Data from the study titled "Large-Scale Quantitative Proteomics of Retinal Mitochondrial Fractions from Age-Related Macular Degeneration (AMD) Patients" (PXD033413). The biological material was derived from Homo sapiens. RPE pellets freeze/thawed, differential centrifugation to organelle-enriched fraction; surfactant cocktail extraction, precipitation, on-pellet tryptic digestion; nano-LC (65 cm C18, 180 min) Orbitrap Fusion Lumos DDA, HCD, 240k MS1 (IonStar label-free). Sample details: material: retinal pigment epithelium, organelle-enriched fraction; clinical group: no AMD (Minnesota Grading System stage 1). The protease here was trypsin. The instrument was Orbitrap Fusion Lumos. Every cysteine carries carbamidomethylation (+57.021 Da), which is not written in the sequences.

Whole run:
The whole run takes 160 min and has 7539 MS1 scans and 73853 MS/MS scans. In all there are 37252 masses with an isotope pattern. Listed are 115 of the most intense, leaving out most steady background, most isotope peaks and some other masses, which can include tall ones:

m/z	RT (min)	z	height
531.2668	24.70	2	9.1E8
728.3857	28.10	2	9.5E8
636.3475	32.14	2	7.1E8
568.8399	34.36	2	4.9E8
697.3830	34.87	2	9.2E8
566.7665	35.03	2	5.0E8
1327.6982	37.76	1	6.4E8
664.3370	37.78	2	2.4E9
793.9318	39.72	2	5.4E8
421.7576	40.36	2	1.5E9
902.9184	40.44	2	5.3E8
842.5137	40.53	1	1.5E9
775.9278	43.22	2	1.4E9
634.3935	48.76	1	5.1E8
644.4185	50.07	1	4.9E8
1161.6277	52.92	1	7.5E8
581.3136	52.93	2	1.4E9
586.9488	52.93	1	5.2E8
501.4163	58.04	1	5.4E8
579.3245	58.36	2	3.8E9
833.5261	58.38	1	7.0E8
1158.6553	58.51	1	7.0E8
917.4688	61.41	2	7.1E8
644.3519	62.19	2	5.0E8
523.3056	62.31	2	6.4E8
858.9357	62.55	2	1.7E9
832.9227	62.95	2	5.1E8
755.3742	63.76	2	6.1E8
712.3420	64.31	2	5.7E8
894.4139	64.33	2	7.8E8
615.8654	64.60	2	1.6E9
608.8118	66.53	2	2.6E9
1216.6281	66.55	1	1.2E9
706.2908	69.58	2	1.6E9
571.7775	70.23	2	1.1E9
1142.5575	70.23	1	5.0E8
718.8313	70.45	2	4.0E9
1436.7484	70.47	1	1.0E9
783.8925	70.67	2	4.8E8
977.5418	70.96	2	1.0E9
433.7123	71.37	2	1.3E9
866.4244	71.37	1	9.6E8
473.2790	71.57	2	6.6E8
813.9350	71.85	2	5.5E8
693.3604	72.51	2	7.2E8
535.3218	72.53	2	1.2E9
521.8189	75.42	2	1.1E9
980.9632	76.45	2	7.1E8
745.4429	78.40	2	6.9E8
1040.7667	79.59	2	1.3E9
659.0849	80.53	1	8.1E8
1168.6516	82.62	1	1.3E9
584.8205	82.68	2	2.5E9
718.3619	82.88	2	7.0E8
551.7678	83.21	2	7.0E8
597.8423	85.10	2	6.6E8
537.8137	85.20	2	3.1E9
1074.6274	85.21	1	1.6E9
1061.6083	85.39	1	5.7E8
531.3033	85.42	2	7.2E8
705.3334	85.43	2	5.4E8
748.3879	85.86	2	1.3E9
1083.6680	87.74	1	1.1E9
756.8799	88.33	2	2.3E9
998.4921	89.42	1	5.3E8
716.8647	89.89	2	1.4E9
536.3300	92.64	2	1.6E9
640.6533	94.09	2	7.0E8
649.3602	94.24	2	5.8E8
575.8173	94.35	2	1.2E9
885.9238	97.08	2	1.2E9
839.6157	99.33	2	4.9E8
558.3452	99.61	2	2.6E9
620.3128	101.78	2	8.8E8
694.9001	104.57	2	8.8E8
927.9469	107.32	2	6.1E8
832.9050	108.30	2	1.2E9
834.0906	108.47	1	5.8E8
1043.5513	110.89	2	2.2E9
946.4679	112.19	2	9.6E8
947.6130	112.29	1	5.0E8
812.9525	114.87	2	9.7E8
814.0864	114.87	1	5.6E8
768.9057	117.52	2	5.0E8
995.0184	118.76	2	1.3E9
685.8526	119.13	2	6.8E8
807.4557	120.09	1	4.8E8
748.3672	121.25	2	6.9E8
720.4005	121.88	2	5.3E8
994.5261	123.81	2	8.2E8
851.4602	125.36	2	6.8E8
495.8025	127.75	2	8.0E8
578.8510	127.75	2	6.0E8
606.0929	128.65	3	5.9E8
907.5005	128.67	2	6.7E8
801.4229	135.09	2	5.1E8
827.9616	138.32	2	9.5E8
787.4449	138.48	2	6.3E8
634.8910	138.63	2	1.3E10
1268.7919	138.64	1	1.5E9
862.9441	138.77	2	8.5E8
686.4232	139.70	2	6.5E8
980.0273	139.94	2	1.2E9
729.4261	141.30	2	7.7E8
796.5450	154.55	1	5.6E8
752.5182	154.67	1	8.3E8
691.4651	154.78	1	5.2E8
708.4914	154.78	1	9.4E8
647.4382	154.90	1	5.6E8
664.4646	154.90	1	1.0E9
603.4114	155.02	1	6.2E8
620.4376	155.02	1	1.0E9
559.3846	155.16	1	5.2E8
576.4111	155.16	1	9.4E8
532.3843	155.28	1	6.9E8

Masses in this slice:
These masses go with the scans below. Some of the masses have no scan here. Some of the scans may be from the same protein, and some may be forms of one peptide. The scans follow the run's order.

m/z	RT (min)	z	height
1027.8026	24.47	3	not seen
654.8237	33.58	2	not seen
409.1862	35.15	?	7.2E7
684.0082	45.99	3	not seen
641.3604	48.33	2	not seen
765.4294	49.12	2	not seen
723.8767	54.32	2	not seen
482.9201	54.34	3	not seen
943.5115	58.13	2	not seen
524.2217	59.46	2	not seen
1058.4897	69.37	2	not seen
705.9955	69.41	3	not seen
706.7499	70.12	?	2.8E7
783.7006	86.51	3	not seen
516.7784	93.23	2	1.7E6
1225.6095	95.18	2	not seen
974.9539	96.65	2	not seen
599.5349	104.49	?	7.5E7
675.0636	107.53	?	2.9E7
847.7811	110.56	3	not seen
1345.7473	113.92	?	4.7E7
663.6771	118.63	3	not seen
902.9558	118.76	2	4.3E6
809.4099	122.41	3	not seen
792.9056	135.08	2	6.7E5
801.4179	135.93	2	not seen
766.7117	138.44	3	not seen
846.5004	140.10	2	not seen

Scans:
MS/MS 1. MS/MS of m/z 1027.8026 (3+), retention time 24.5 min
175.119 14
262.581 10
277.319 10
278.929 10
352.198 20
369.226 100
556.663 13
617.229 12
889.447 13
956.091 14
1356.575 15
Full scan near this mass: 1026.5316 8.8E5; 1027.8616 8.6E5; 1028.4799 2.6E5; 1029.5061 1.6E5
Matches:
1) TLHTEDTDHQHTASHGEEEALKEDPPR picked at isotope +1 (confidence 60%)
Protein: GATOR2 complex protein WDR59 (WDR59, Q6PJI9), if the peptide is right
Annotated peaks:
ion	m/z
y1	175.119
y3	369.226
y25 3+	956.091
b3	352.198
b24 2+	1356.575

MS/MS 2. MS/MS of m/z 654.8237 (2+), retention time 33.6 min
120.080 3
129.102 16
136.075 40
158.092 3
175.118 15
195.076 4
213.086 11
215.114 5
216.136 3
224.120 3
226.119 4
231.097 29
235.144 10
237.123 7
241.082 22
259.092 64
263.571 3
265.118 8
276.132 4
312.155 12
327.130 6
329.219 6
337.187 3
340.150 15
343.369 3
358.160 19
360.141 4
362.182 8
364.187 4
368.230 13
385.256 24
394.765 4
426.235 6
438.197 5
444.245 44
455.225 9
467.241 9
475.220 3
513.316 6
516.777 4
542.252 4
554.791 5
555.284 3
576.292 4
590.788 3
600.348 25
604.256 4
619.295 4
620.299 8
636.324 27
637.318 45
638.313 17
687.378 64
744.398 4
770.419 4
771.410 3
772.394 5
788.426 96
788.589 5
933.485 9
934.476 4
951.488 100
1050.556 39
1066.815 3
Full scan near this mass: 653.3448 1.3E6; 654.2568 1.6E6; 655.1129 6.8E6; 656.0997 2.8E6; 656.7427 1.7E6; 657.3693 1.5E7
Matches:
1) EEVYTSSQPLR (confidence 99%)
Protein: Fatty-acid amide hydrolase 1 (FAAH, O00519)
Annotated peaks:
ion	m/z
y1	175.118
y3	385.256
y4	513.316
y5	600.348
y6	687.378
y7	788.426
y8	951.488
y9	1050.556
b2	259.092
b3	358.160
y1-NH3	158.092
y3-NH3	368.230
y7-H2O	770.419
y8-H2O	933.485
y8-H2O 2+	467.241
y9-H2O 2+	516.777
b2-H2O	241.082
b3-H2O	340.150
b5-H2O	604.256
a2	231.097
QP internal	226.119
YT-CO internal	237.123
YT internal	265.118
VYT internal	364.187
SQPL internal	426.235
immonium Y	136.075

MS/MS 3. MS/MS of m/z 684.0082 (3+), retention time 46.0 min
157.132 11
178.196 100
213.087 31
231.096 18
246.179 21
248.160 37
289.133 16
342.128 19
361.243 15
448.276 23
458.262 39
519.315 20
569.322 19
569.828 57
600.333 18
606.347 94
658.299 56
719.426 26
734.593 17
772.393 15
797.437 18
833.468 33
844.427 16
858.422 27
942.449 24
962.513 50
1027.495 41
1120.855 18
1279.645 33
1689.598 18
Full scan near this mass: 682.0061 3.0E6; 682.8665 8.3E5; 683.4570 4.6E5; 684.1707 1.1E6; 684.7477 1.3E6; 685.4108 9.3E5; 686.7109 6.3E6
Matches:
1) CKPSQGLSTEENLSASITK (confidence 99%)
Protein: Transmembrane anterior posterior transformation protein 1 homolog (TAPT1, Q6NXT6)
Annotated peaks:
ion	m/z
y2	248.160
y3	361.243
y4	448.276
y5	519.315
y6	606.347
y7	719.426
y8	833.468
y9	962.513
y12	1279.645
b2	289.133
b6	658.299
b8	858.422
b9-NH3	942.449
TE-H2O internal	213.087
TE internal	231.096

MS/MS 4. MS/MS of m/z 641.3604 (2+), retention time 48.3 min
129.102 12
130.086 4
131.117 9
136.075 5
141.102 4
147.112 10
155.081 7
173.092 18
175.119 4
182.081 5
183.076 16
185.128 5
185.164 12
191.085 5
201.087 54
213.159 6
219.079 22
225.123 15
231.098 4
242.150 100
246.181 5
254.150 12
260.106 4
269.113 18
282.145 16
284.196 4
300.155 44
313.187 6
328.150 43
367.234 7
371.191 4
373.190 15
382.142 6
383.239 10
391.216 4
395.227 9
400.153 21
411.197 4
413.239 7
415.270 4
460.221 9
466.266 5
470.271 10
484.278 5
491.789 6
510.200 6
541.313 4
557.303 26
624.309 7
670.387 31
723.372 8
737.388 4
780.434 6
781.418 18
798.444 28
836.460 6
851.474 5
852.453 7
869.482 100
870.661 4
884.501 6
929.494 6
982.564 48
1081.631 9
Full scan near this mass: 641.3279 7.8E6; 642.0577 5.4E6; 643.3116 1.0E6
Matches:
1) EAVIAQISSHVK (confidence 99%)
Protein: Disintegrin and metalloproteinase domain-containing protein 10 (ADAM10, O14672)
Annotated peaks:
ion	m/z
y1	147.112
y2	246.181
y3	383.239
y4	470.271
y5	557.303
y6	670.387
y7	798.444
y8	869.482
y9	982.564
y9 2+	491.789
y10	1081.631
b2	201.087
b3	300.155
b4	413.239
b5	484.278
y1-H2O	129.102
y1-NH3	130.086
y7-H2O	780.434
y7-NH3	781.418
y7-NH3 2+	391.216
y8-H2O	851.474
y8-NH3	852.453
b2-H2O	183.076
b3-H2O	282.145
b4-H2O	395.227
b5-H2O	466.266
a2	173.092
IA internal	185.128
VI-CO internal	185.164
VI internal	213.159
QI internal	242.150
AVI internal	284.196
IAQ internal	313.187
SSHV internal	411.197

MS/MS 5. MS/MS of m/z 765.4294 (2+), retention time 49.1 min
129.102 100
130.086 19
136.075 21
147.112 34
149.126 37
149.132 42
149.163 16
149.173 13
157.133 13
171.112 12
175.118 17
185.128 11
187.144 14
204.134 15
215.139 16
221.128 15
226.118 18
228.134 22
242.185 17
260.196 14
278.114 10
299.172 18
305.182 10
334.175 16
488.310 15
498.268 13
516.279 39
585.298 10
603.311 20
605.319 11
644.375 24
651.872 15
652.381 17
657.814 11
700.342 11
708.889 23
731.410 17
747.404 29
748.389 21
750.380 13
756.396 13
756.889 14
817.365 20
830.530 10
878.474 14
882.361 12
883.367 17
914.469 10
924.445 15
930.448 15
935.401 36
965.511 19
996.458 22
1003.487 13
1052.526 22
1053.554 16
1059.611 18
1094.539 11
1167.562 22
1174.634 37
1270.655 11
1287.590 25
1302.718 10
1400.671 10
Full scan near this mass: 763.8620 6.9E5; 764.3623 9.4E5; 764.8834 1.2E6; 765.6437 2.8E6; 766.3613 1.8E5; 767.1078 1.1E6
Matches:
1) LNKDNDTLKDLLK (confidence 99%)
Protein: Golgi reassembly-stacking protein 2 (GORASP2, Q9H8Y8)
Annotated peaks:
ion	m/z
y1	147.112
y2	260.196
y4	488.310
y7	830.530
y9	1059.611
y10	1174.634
y11	1302.718
y11 2+	651.872
y12 2+	708.889
b2	228.134
b5	585.298
b8	914.469
b11	1270.655
y1-H2O	129.102
y1-NH3	130.086
y2-H2O	242.185

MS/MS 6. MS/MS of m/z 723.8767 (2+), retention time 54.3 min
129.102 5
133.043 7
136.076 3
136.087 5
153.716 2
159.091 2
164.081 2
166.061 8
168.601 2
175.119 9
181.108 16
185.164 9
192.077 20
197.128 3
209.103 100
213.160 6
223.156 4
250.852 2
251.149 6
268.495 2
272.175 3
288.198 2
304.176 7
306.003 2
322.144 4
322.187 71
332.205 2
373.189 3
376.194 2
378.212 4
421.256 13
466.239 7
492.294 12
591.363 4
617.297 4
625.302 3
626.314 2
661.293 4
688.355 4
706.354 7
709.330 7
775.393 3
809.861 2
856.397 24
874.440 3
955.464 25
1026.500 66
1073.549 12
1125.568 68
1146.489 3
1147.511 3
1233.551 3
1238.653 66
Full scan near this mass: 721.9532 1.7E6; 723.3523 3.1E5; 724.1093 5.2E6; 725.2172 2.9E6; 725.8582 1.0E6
Matches:
1) AHLVAVFNEYQR (confidence 99%)
Protein: Annexin A11 (ANXA11, P50995)
Annotated peaks:
ion	m/z
y1	175.119
y3	466.239
y5	709.330
y6	856.397
y7	955.464
y8	1026.500
y9	1125.568
y10	1238.653
y11 2+	688.355
b2	209.103
b3	322.187
b4	421.256
b5	492.294
b6	591.363
b3-H2O	304.176
a2	181.108
LV-CO internal	185.164
LV internal	213.160
HL-CO internal	223.156
HL internal	251.149
immonium Y	136.076

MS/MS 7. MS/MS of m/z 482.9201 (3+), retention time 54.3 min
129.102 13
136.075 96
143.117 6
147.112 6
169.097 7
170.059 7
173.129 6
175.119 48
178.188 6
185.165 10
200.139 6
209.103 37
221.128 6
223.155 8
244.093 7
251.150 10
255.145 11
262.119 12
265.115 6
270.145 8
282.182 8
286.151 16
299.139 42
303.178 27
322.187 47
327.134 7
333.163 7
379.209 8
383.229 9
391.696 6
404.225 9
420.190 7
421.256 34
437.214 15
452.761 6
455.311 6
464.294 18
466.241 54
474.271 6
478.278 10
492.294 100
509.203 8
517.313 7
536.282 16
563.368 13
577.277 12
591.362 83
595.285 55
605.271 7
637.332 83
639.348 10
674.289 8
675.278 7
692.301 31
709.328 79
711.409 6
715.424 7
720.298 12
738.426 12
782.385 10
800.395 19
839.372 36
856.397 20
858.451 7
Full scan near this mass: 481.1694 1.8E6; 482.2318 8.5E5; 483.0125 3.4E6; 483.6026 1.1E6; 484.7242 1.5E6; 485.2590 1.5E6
The same neutral mass as scan 6, at another charge and at about the same time. Shared peaks include that scan's b3, b4, b5, b6, y1, y3, y5 and y6.
Matches:
1) AHLVAVFNEYQR (confidence 99%)
Protein: Annexin A11 (ANXA11, P50995)
Annotated peaks:
ion	m/z
y1	175.119
y2	303.178
y3	466.241
y4	595.285
y5	709.328
y6	856.397
b2	209.103
b3	322.187
b4	421.256
b5	492.294
b6	591.362
b7	738.426
y2-NH3	286.151
y4-H2O	577.277
y5-NH3	692.301
y6-NH3	839.372
y6-NH3 2+	420.190
a6	563.368
HL-CO internal	223.155
NE internal	244.093
HL internal	251.150
FN internal	262.119
immonium Y	136.075

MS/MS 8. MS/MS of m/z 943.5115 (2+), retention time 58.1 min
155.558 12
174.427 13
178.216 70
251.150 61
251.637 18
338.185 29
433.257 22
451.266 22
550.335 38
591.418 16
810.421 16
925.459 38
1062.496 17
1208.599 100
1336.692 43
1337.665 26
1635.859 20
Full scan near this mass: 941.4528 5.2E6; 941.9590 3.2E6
Matches:
1) LHSLVKPSVDYVCQLK (confidence 90%)
Protein: Glutathione S-transferase LANCL1 (LANCL1, O43813)
Annotated peaks:
ion	m/z
y6	810.421
y10	1208.599
y11	1336.692
b2	251.150
b3	338.185
b4	451.266
b5	550.335
b4-H2O	433.257

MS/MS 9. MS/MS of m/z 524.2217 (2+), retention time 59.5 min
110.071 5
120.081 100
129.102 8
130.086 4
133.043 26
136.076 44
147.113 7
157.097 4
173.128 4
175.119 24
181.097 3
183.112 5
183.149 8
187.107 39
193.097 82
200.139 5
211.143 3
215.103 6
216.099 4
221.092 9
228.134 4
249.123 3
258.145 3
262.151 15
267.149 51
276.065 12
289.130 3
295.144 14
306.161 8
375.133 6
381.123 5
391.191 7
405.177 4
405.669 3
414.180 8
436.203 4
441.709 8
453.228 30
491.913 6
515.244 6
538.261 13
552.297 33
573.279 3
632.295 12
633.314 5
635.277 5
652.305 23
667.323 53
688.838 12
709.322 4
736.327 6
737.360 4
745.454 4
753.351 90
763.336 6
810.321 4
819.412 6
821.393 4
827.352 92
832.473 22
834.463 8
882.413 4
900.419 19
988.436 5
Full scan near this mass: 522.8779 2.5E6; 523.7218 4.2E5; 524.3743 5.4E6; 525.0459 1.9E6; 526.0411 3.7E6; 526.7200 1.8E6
Matches:
1) GYCDVFMR (confidence 99%)
Protein: Disintegrin and metalloproteinase domain-containing protein 10 (ADAM10, O14672)
Annotated peaks:
ion	m/z
y1	175.119
y2	306.161
y3	453.228
y4	552.297
y5	667.323
y6	827.352
y6 2+	414.180
b2	221.092
b3	381.123
y2-NH3	289.130
y3-NH3	436.203
y6-NH3	810.321
y6-H2O 2+	405.177
y6-NH3 2+	405.669
a2	193.097
DV-CO internal	187.107
DV internal	215.103
CD internal	276.065
CDV internal	375.133
immonium F	120.081
immonium C(cam)	133.043
immonium Y	136.076
Probably mixed in: FFTNFESR/2 at m/z 524.25, with y2 262.151, b2 295.144, y3 391.191, y4 538.261, y5 652.305, y6 753.351, y7 900.419

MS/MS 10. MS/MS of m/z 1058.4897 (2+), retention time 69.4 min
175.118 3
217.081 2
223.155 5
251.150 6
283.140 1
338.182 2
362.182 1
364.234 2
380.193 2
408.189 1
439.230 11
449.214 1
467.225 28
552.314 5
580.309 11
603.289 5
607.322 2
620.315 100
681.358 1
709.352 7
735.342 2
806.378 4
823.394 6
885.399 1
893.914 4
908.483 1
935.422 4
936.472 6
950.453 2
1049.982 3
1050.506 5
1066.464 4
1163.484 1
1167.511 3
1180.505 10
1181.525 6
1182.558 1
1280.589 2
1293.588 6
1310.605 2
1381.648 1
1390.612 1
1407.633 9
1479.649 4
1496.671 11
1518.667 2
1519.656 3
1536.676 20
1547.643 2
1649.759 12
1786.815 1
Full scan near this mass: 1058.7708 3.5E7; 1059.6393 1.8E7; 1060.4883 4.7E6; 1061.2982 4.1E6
Matches:
1) SELHIENLNMEADPGQYR (confidence 99%)
Protein: Basigin (BSG, P35613)
Annotated peaks:
ion	m/z
y1	175.118
y2	338.182
y5	620.315
y6	735.342
y7	806.378
y8	935.422
y9	1066.464
y10	1180.505
y11	1293.588
y12	1407.633
y13	1536.676
y14	1649.759
y15	1786.815
y15 2+	893.914
y16 2+	950.453
b2	217.081
b4	467.225
b5	580.309
b6	709.352
b7	823.394
b8	936.472
b11	1310.605
b12	1381.648
b13	1496.671
y5-NH3	603.289
y10-NH3	1163.484
y12-NH3	1390.612
y13-H2O	1518.667
y13-NH3	1519.656
y15-NH3 2+	885.399
b4-H2O	449.214
b13-NH3	1479.649
a4	439.230
a5	552.314
a6	681.358
a8	908.483
precursor-NH3 2+	1049.982
LH-CO internal	223.155
LH internal	251.150
PGQ internal	283.140
ELH-H2O internal	362.182
LHI internal	364.234
ELH internal	380.193

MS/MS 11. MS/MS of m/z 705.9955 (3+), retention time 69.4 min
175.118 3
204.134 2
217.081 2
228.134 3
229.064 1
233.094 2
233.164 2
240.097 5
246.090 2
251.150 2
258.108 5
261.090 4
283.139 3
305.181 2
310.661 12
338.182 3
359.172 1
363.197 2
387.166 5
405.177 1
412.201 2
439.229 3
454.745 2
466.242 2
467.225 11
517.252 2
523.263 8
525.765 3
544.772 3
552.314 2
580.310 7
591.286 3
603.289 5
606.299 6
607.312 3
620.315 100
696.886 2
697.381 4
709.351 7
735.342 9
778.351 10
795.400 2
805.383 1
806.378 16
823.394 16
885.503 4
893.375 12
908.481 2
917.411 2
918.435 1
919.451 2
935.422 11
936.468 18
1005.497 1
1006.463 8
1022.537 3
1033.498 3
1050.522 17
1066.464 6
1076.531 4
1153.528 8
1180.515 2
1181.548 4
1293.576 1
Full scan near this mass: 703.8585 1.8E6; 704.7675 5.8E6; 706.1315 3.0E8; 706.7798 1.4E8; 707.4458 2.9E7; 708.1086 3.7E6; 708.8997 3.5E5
The same neutral mass as scan 10, at another charge and at about the same time. Recurring here: scan 10's y1, y2, y5, y6, y7, y8, y9 and y10.
Matches:
1) SELHIENLNMEADPGQYR (confidence 99%)
Protein: Basigin (BSG, P35613)
Annotated peaks:
ion	m/z
y1	175.118
y2	338.182
y3	466.242
y4	523.263
y5	620.315
y5 2+	310.661
y6	735.342
y7	806.378
y8	935.422
y9	1066.464
y10	1180.515
b2	217.081
b4	467.225
b5	580.310
b6	709.351
b7	823.394
b7 2+	412.201
b9	1050.522
b9 2+	525.765
b10 2+	591.286
y5-NH3	603.289
y6-H2O 2+	359.172
y8-H2O	917.411
y17-NH3 2+	1006.463
b7-H2O	805.383
b8-NH3	919.451
b9-NH3	1033.498
b9-NH3 2+	517.252
a4	439.229
a5	552.314
a7	795.400
NL internal	228.134
ME-CO internal	233.094
NM internal	246.090
LH internal	251.150
ME internal	261.090
PGQ internal	283.139
Probably mixed in: EQFLDGDGWTSR/2 at m/z 705.82, with b2 258.108, y3 363.197, b3 405.177, y5 606.299, y7 778.351, y8 893.375, y10 1153.528

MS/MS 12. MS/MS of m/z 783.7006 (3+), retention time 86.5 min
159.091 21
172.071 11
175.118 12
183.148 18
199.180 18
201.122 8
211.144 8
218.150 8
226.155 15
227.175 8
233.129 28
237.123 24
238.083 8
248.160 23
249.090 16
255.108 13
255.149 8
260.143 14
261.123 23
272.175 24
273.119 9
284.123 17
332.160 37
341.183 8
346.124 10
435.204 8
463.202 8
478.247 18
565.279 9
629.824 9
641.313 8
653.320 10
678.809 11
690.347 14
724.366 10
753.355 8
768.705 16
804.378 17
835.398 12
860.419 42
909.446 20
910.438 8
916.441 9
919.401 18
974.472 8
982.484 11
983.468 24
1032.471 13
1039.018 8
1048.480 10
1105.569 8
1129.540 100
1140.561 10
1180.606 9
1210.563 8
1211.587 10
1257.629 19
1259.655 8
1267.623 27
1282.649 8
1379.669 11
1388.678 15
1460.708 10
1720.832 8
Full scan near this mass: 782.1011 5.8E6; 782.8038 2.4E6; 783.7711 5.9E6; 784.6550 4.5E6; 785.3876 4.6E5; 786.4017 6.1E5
Matches:
1) NGTEDLPYAMKPIDYYTETK (confidence 99%)
Protein: Sterol-4-alpha-carboxylate 3-dehydrogenase, decarboxylating (NSDHL, Q15738)
Annotated peaks:
ion	m/z
y2	248.160
y4	478.247
y5	641.313
y6	804.378
y7	919.401
y8	1032.471
y9	1129.540
y9 2+	565.279
y10	1257.629
y11	1388.678
y14 2+	860.419
y16 2+	974.472
b2	172.071
b3	273.119
b3-H2O	255.108
PYA internal	332.160
TED internal	346.124
PYAM internal	463.202

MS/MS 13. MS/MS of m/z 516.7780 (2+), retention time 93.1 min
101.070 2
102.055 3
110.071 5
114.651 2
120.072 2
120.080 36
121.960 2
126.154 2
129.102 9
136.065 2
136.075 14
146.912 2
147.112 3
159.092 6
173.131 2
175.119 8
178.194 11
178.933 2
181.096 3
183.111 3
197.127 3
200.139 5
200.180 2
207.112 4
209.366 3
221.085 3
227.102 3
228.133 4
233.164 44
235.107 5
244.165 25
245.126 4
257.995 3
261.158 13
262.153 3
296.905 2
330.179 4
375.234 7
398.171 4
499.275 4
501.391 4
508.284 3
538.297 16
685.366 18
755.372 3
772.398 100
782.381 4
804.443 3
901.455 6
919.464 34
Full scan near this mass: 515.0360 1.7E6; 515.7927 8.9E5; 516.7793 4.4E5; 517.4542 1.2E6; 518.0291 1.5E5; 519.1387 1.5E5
Matches:
1) IFSFYLSR (confidence 99%)
Protein: Cathepsin D (CTSD, P07339)
Annotated peaks:
ion	m/z
y1	175.119
y2	262.153
y3	375.234
y4	538.297
y5	685.366
y6	772.398
y7	919.464
b2	261.158
y2-NH3	245.126
y6-NH3	755.372
y7-H2O	901.455
b3-H2O	330.179
a2	233.164
FS-CO internal	207.112
FS internal	235.107
SFY internal	398.171
immonium F	120.080
immonium Y	136.075

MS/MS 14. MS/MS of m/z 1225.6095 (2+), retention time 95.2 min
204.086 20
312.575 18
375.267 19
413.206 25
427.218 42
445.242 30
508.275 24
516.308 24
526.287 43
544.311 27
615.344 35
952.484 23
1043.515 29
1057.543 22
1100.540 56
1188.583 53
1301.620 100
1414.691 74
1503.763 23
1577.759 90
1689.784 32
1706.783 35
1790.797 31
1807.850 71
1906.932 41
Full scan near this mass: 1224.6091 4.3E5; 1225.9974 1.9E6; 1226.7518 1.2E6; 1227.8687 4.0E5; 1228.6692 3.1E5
Matches:
1) LTETVVTEYLNSGNANEAVNGVR (confidence 90%)
Protein: Eukaryotic translation initiation factor 4 gamma 2 (EIF4G2, P78344)
Annotated peaks:
ion	m/z
y5	544.311
y10	1043.515
y11	1100.540
y13	1301.620
y14	1414.691
y15	1577.759
y16	1706.783
y17	1807.850
b18	1906.932
y17-NH3	1790.797
b4-H2O	427.218
b5-H2O	526.287
b16-NH3	1689.784

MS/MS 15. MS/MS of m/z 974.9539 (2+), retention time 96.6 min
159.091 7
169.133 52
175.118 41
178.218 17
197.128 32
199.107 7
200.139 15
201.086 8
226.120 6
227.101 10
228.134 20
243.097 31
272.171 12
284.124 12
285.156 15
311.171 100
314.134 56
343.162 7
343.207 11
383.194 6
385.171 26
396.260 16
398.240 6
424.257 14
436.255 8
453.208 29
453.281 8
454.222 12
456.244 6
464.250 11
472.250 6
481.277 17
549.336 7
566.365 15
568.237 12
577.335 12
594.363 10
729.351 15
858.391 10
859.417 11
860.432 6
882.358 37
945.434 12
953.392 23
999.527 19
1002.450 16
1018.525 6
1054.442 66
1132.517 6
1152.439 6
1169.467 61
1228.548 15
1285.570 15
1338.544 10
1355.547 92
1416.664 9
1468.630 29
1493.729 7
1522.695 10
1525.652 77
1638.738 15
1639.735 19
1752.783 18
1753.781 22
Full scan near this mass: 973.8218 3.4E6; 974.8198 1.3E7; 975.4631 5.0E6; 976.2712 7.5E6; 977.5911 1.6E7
Matches: not identified

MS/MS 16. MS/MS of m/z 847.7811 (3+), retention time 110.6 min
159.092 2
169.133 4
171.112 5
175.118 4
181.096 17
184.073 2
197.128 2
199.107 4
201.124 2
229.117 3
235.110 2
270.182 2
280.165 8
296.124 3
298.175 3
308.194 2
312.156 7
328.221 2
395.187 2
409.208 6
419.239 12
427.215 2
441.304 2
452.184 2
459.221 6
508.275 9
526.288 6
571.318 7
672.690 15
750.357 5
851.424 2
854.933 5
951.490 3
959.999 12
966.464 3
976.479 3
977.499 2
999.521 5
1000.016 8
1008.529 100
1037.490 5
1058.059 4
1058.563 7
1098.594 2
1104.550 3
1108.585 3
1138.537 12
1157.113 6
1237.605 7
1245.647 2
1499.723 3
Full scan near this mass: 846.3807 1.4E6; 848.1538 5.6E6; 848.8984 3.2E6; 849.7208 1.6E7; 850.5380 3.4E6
Matches:
1) LDPTVPPLPFREEVYTSSQPLR (confidence 90%)
Protein: Fatty-acid amide hydrolase 1 (FAAH, O00519)
Annotated peaks:
ion	m/z
y1	175.118
y8	951.490
y14 2+	854.933
y16 2+	959.999
y17 2+	1008.529
y18 2+	1058.059
y19 2+	1108.585
y20 2+	1157.113
b2	229.117
b4	427.215
b5	526.288
y17-H2O 2+	999.521
y17-NH3 2+	1000.016
b4-H2O	409.208
b5-H2O	508.275
a2	201.124
a3	298.175
VP-CO internal	169.133
PT-CO internal	171.112
PT-H2O internal	181.096
VP internal	197.128
PT internal	199.107
PPL internal	308.194
y18 2+ isotope	1058.563

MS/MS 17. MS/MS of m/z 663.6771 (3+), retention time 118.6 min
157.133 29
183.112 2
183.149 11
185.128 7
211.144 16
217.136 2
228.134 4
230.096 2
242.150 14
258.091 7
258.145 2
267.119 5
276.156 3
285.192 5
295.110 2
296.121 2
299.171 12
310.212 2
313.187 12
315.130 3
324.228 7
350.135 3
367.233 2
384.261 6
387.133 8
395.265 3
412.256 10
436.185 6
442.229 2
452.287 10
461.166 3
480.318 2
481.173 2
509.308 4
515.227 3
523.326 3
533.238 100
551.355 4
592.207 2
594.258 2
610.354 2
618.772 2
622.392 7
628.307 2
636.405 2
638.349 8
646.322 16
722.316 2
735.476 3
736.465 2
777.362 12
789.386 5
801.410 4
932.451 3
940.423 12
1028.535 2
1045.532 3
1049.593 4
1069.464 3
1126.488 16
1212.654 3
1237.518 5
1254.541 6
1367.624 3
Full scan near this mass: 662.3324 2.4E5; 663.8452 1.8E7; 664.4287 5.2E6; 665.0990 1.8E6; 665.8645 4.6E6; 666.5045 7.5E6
Matches:
1) AIGAVPLIQGEYMIPCEK (confidence 99%)
Protein: Cathepsin D (CTSD, P07339)
Annotated peaks:
ion	m/z
y2	276.156
y3	436.185
y4	533.238
y4 2+	267.119
y5	646.322
y6	777.362
y7	940.423
y8	1069.464
y9	1126.488
y10	1254.541
y11	1367.624
y13 2+	789.386
b2	185.128
b3	242.150
b4	313.187
b5	412.256
b6	509.308
b7	622.392
b8	735.476
b11	1049.593
b12	1212.654
y2-H2O	258.145
y4-H2O	515.227
y5-H2O	628.307
y10-NH3	1237.518
y10-H2O 2+	618.772
a2	157.133
a4	285.192
a5	384.261
PL-CO internal	183.149
PL internal	211.144
GAV internal	228.134
PC-CO internal	230.096
PC internal	258.091
YM internal	295.110
IQG internal	299.171
VPL internal	310.212
QGE internal	315.130
PLI internal	324.228
GEY internal	350.135
PCE internal	387.133
PLIQ internal	452.287
GEYM internal	481.173
PLIQGE internal	638.349

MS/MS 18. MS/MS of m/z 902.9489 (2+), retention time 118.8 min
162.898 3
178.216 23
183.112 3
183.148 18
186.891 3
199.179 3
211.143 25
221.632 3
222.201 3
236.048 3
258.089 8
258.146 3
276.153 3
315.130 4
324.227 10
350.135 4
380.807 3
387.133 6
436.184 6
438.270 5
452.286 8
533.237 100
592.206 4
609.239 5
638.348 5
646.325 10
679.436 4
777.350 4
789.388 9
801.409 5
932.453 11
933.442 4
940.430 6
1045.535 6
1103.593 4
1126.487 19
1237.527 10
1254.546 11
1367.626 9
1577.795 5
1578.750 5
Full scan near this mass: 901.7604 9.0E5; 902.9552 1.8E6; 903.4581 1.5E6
Compared with scan 17, this peptide measures about 184.13 Da lighter. Recurring here: scan 17's y4, y5, y6, y7, y9, y10, y11 and y13 2+. Moved by the same mass: scan 17's b7 to 438.270 (b5 here).
Matches:
1) GAVPLIQGEYMIPCEK (confidence 99%)
Protein: Cathepsin D (CTSD, P07339)
Annotated peaks:
ion	m/z
y2	276.153
y3	436.184
y4	533.237
y5	646.325
y6	777.350
y7	940.430
y9	1126.487
y10	1254.546
y11	1367.626
y13 2+	789.388
b5	438.270
y2-H2O	258.146
y10-NH3	1237.527
PL-CO internal	183.148
PL internal	211.143
PC internal	258.089
QGE internal	315.130
PLI internal	324.227
GEY internal	350.135
PCE internal	387.133
PLIQ internal	452.286
PLIQGE internal	638.348

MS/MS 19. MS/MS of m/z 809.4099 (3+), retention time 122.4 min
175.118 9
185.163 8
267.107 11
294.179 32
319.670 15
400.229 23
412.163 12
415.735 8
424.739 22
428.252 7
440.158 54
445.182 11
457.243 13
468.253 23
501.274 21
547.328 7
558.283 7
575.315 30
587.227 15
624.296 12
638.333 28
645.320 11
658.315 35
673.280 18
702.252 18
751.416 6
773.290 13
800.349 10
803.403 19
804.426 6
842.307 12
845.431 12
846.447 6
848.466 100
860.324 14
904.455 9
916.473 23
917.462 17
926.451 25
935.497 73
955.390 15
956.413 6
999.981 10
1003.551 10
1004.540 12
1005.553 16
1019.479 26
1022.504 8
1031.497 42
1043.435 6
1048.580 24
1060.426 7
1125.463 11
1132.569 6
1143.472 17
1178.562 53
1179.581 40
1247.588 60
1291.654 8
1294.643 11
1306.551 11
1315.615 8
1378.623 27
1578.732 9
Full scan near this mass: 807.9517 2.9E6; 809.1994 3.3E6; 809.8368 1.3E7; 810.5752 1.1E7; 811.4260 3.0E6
Matches:
1) KGLEFPMTDLDMLSPIHTPQR (confidence 99%)
Protein: Target of Myb1 membrane trafficking protein (TOM1, O60784)
Annotated peaks:
ion	m/z
y1	175.118
y3	400.229
y4	501.274
y5	638.333
y5 2+	319.670
y6	751.416
y7	848.466
y7 2+	424.739
y8	935.497
y8 2+	468.253
y9	1048.580
y11	1294.643
y16 2+	926.451
y17 2+	999.981
b4	428.252
b5	575.315
b7	803.403
b8	904.455
b9	1019.479
b10	1132.569
b11	1247.588
b11 2+	624.296
b12	1378.623
b14	1578.732
y7-H2O 2+	415.735
b5-NH3	558.283
PMTDLD internal	673.280

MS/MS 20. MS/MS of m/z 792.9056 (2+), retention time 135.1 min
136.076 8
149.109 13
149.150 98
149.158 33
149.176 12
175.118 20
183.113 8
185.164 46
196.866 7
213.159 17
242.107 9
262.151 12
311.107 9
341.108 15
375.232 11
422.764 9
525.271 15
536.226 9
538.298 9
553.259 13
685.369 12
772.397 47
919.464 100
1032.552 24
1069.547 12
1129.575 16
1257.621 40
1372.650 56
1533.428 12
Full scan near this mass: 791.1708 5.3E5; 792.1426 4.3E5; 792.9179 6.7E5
Relative to scan 13, this peptide measures about 552.26 Da heavier. The peaks in common include scan 13's y1, y2, y3, y4, y5, y6 and y7.
Matches:
1) LVDQN(-nh3)IFSFYLSR (confidence 75%)
Protein: Cathepsin D (CTSD, P07339), if the peptide is right
Annotated peaks:
ion	m/z
y1	175.118
y2	262.151
y3	375.232
y4	538.298
y5	685.369
y6	772.397
y7	919.464
y8	1032.552
y9	1129.575
y10	1257.621
y11	1372.650
b2	213.159
b5	553.259
b5-NH3	536.226
a2	185.164
DQN(-nh3) internal	341.108
immonium Y	136.076

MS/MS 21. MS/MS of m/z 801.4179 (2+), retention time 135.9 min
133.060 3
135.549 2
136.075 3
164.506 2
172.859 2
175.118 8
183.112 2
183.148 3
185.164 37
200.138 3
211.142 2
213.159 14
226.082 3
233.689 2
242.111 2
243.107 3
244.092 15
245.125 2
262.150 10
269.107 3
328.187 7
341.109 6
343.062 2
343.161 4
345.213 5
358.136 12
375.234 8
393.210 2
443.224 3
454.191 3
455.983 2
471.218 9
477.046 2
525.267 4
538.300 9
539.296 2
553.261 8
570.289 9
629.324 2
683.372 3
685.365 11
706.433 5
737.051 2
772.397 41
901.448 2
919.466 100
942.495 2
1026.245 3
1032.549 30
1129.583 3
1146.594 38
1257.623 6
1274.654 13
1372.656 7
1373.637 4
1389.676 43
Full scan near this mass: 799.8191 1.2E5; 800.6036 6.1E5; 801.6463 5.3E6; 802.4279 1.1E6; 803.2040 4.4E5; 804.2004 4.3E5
Against scan 13, this peptide measures about 569.28 Da heavier. Shared peaks include scan 13's y1, y2, y3, y4, y5, y6 and y7.
Matches:
1) LVDQNIFSFYLSR (confidence 99%)
Protein: Cathepsin D (CTSD, P07339)
Annotated peaks:
ion	m/z
y1	175.118
y2	262.150
y3	375.234
y4	538.300
y5	685.365
y6	772.397
y7	919.466
y8	1032.549
y9	1146.594
y10	1274.654
y11	1389.676
b2	213.159
b3	328.187
b5	570.289
b6	683.372
y2-NH3	245.125
y7-H2O	901.448
y10-NH3	1257.623
y11-NH3	1372.656
b5-NH3	553.261
a2	185.164
QN internal	243.107
DQ internal	244.092
VDQ internal	343.161
DQN internal	358.136
DQNI internal	471.218
immonium Y	136.075

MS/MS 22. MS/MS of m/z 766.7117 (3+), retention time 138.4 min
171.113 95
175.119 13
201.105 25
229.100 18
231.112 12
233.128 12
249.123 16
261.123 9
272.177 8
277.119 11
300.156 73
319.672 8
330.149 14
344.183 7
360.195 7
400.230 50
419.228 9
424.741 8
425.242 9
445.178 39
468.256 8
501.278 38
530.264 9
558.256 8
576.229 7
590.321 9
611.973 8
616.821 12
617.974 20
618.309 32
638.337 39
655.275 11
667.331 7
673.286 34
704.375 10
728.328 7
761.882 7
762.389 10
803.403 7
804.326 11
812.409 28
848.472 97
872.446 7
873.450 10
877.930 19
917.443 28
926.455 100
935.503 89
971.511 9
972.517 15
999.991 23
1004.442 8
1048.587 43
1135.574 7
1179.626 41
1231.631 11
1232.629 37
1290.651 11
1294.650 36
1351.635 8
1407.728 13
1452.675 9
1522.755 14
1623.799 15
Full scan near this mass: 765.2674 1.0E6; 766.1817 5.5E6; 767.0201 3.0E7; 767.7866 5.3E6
Against scan 19, this peptide measures about 128.09 Da lighter. The peaks in common include that scan's y7, y7 2+, y8, y8 2+, y9, y11, y16 2+ and y17 2+. Shifted by that mass: that scan's b4 to 300.156 (b3 here).
Matches:
1) GLEFPMTDLDMLSPIHTPQR (confidence 99%)
Protein: Target of Myb1 membrane trafficking protein (TOM1, O60784)
Annotated peaks:
ion	m/z
y1	175.119
y3	400.230
y4	501.278
y5	638.337
y5 2+	319.672
y7	848.472
y7 2+	424.741
y8	935.503
y8 2+	468.256
y9	1048.587
y10	1179.626
y10 2+	590.321
y11	1294.650
y12	1407.728
y12 2+	704.375
y13	1522.755
y13 2+	761.882
y14	1623.799
y14 2+	812.409
y15 2+	877.930
y16 2+	926.455
y17 2+	999.991
b2	171.113
b3	300.156
y14-H2O 2+	803.403
y16-H2O 2+	917.443
PM-CO internal	201.105
PM internal	229.100
EF-CO internal	249.123
EF internal	277.119
PMT internal	330.149
PMTDL internal	558.256
PMTDLD internal	673.286
y7 2+ isotope	425.242
y13 2+ isotope	762.389

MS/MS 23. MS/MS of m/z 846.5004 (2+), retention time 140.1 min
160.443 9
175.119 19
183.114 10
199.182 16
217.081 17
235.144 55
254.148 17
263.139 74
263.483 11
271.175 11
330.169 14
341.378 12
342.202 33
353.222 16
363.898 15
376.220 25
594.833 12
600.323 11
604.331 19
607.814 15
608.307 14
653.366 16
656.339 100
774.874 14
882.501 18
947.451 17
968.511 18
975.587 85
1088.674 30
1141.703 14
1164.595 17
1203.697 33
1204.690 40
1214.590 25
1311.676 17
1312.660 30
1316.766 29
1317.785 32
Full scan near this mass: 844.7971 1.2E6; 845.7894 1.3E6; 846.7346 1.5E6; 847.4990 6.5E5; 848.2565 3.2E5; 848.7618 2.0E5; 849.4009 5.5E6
Matches:
1) YVILDIPLLFETKK (confidence 90%)
Protein: Dephospho-CoA kinase domain-containing protein (DCAKD, Q8WVC6)
Annotated peaks:
ion	m/z
y8	975.587
y9	1088.674
y10	1203.697
b2	263.139
b3	376.220
b5	604.331
b11	1316.766
a2	235.144
ILD internal	342.202

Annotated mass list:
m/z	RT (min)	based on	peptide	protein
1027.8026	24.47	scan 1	TLHTEDTDHQHTASHGEEEALKEDPPR picked at isotope +1 (uncertain)	WDR59, if the peptide is right
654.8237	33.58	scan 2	EEVYTSSQPLR	FAAH
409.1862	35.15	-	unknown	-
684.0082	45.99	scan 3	CKPSQGLSTEENLSASITK	TAPT1
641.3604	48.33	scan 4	EAVIAQISSHVK	ADAM10
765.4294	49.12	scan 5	LNKDNDTLKDLLK	GORASP2
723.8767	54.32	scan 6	AHLVAVFNEYQR	ANXA11
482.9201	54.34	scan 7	AHLVAVFNEYQR	ANXA11
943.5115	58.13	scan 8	LHSLVKPSVDYVCQLK	LANCL1
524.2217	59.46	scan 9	GYCDVFMR	ADAM10
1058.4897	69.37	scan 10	SELHIENLNMEADPGQYR	BSG
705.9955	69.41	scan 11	SELHIENLNMEADPGQYR	BSG
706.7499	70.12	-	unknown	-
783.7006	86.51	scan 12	NGTEDLPYAMKPIDYYTETK	NSDHL
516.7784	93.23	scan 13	IFSFYLSR	CTSD
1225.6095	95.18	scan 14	LTETVVTEYLNSGNANEAVNGVR	EIF4G2
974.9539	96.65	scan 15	unknown	-
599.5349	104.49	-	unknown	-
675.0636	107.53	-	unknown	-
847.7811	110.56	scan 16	LDPTVPPLPFREEVYTSSQPLR	FAAH
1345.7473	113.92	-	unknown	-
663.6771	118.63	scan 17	AIGAVPLIQGEYMIPCEK	CTSD
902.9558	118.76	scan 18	GAVPLIQGEYMIPCEK	CTSD
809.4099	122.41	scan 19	KGLEFPMTDLDMLSPIHTPQR	TOM1
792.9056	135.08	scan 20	LVDQN(-nh3)IFSFYLSR (uncertain)	CTSD, if the peptide is right
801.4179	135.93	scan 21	LVDQNIFSFYLSR	CTSD
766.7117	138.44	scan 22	GLEFPMTDLDMLSPIHTPQR	TOM1
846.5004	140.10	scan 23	YVILDIPLLFETKK	DCAKD

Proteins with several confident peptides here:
- Scans 2 and 16: 2 peptides of Fatty-acid amide hydrolase 1 (FAAH, O00519). These scans cover residues 305-326 of its 579 residues.
- Scans 4 and 9: 2 peptides of Disintegrin and metalloproteinase domain-containing protein 10 (ADAM10, O14672). These scans cover residues 240-251 and 637-644 of its 748 residues.
- Scans 13, 17, 18 and 21: 4 peptides of Cathepsin D (CTSD, P07339). These scans cover residues 223-235 and 314-331 of its 412 residues. Scan 20 may belong here too.
- Scans 19 and 22: 2 peptides of Target of Myb1 membrane trafficking protein (TOM1, O60784). These scans cover residues 147-167 of its 492 residues.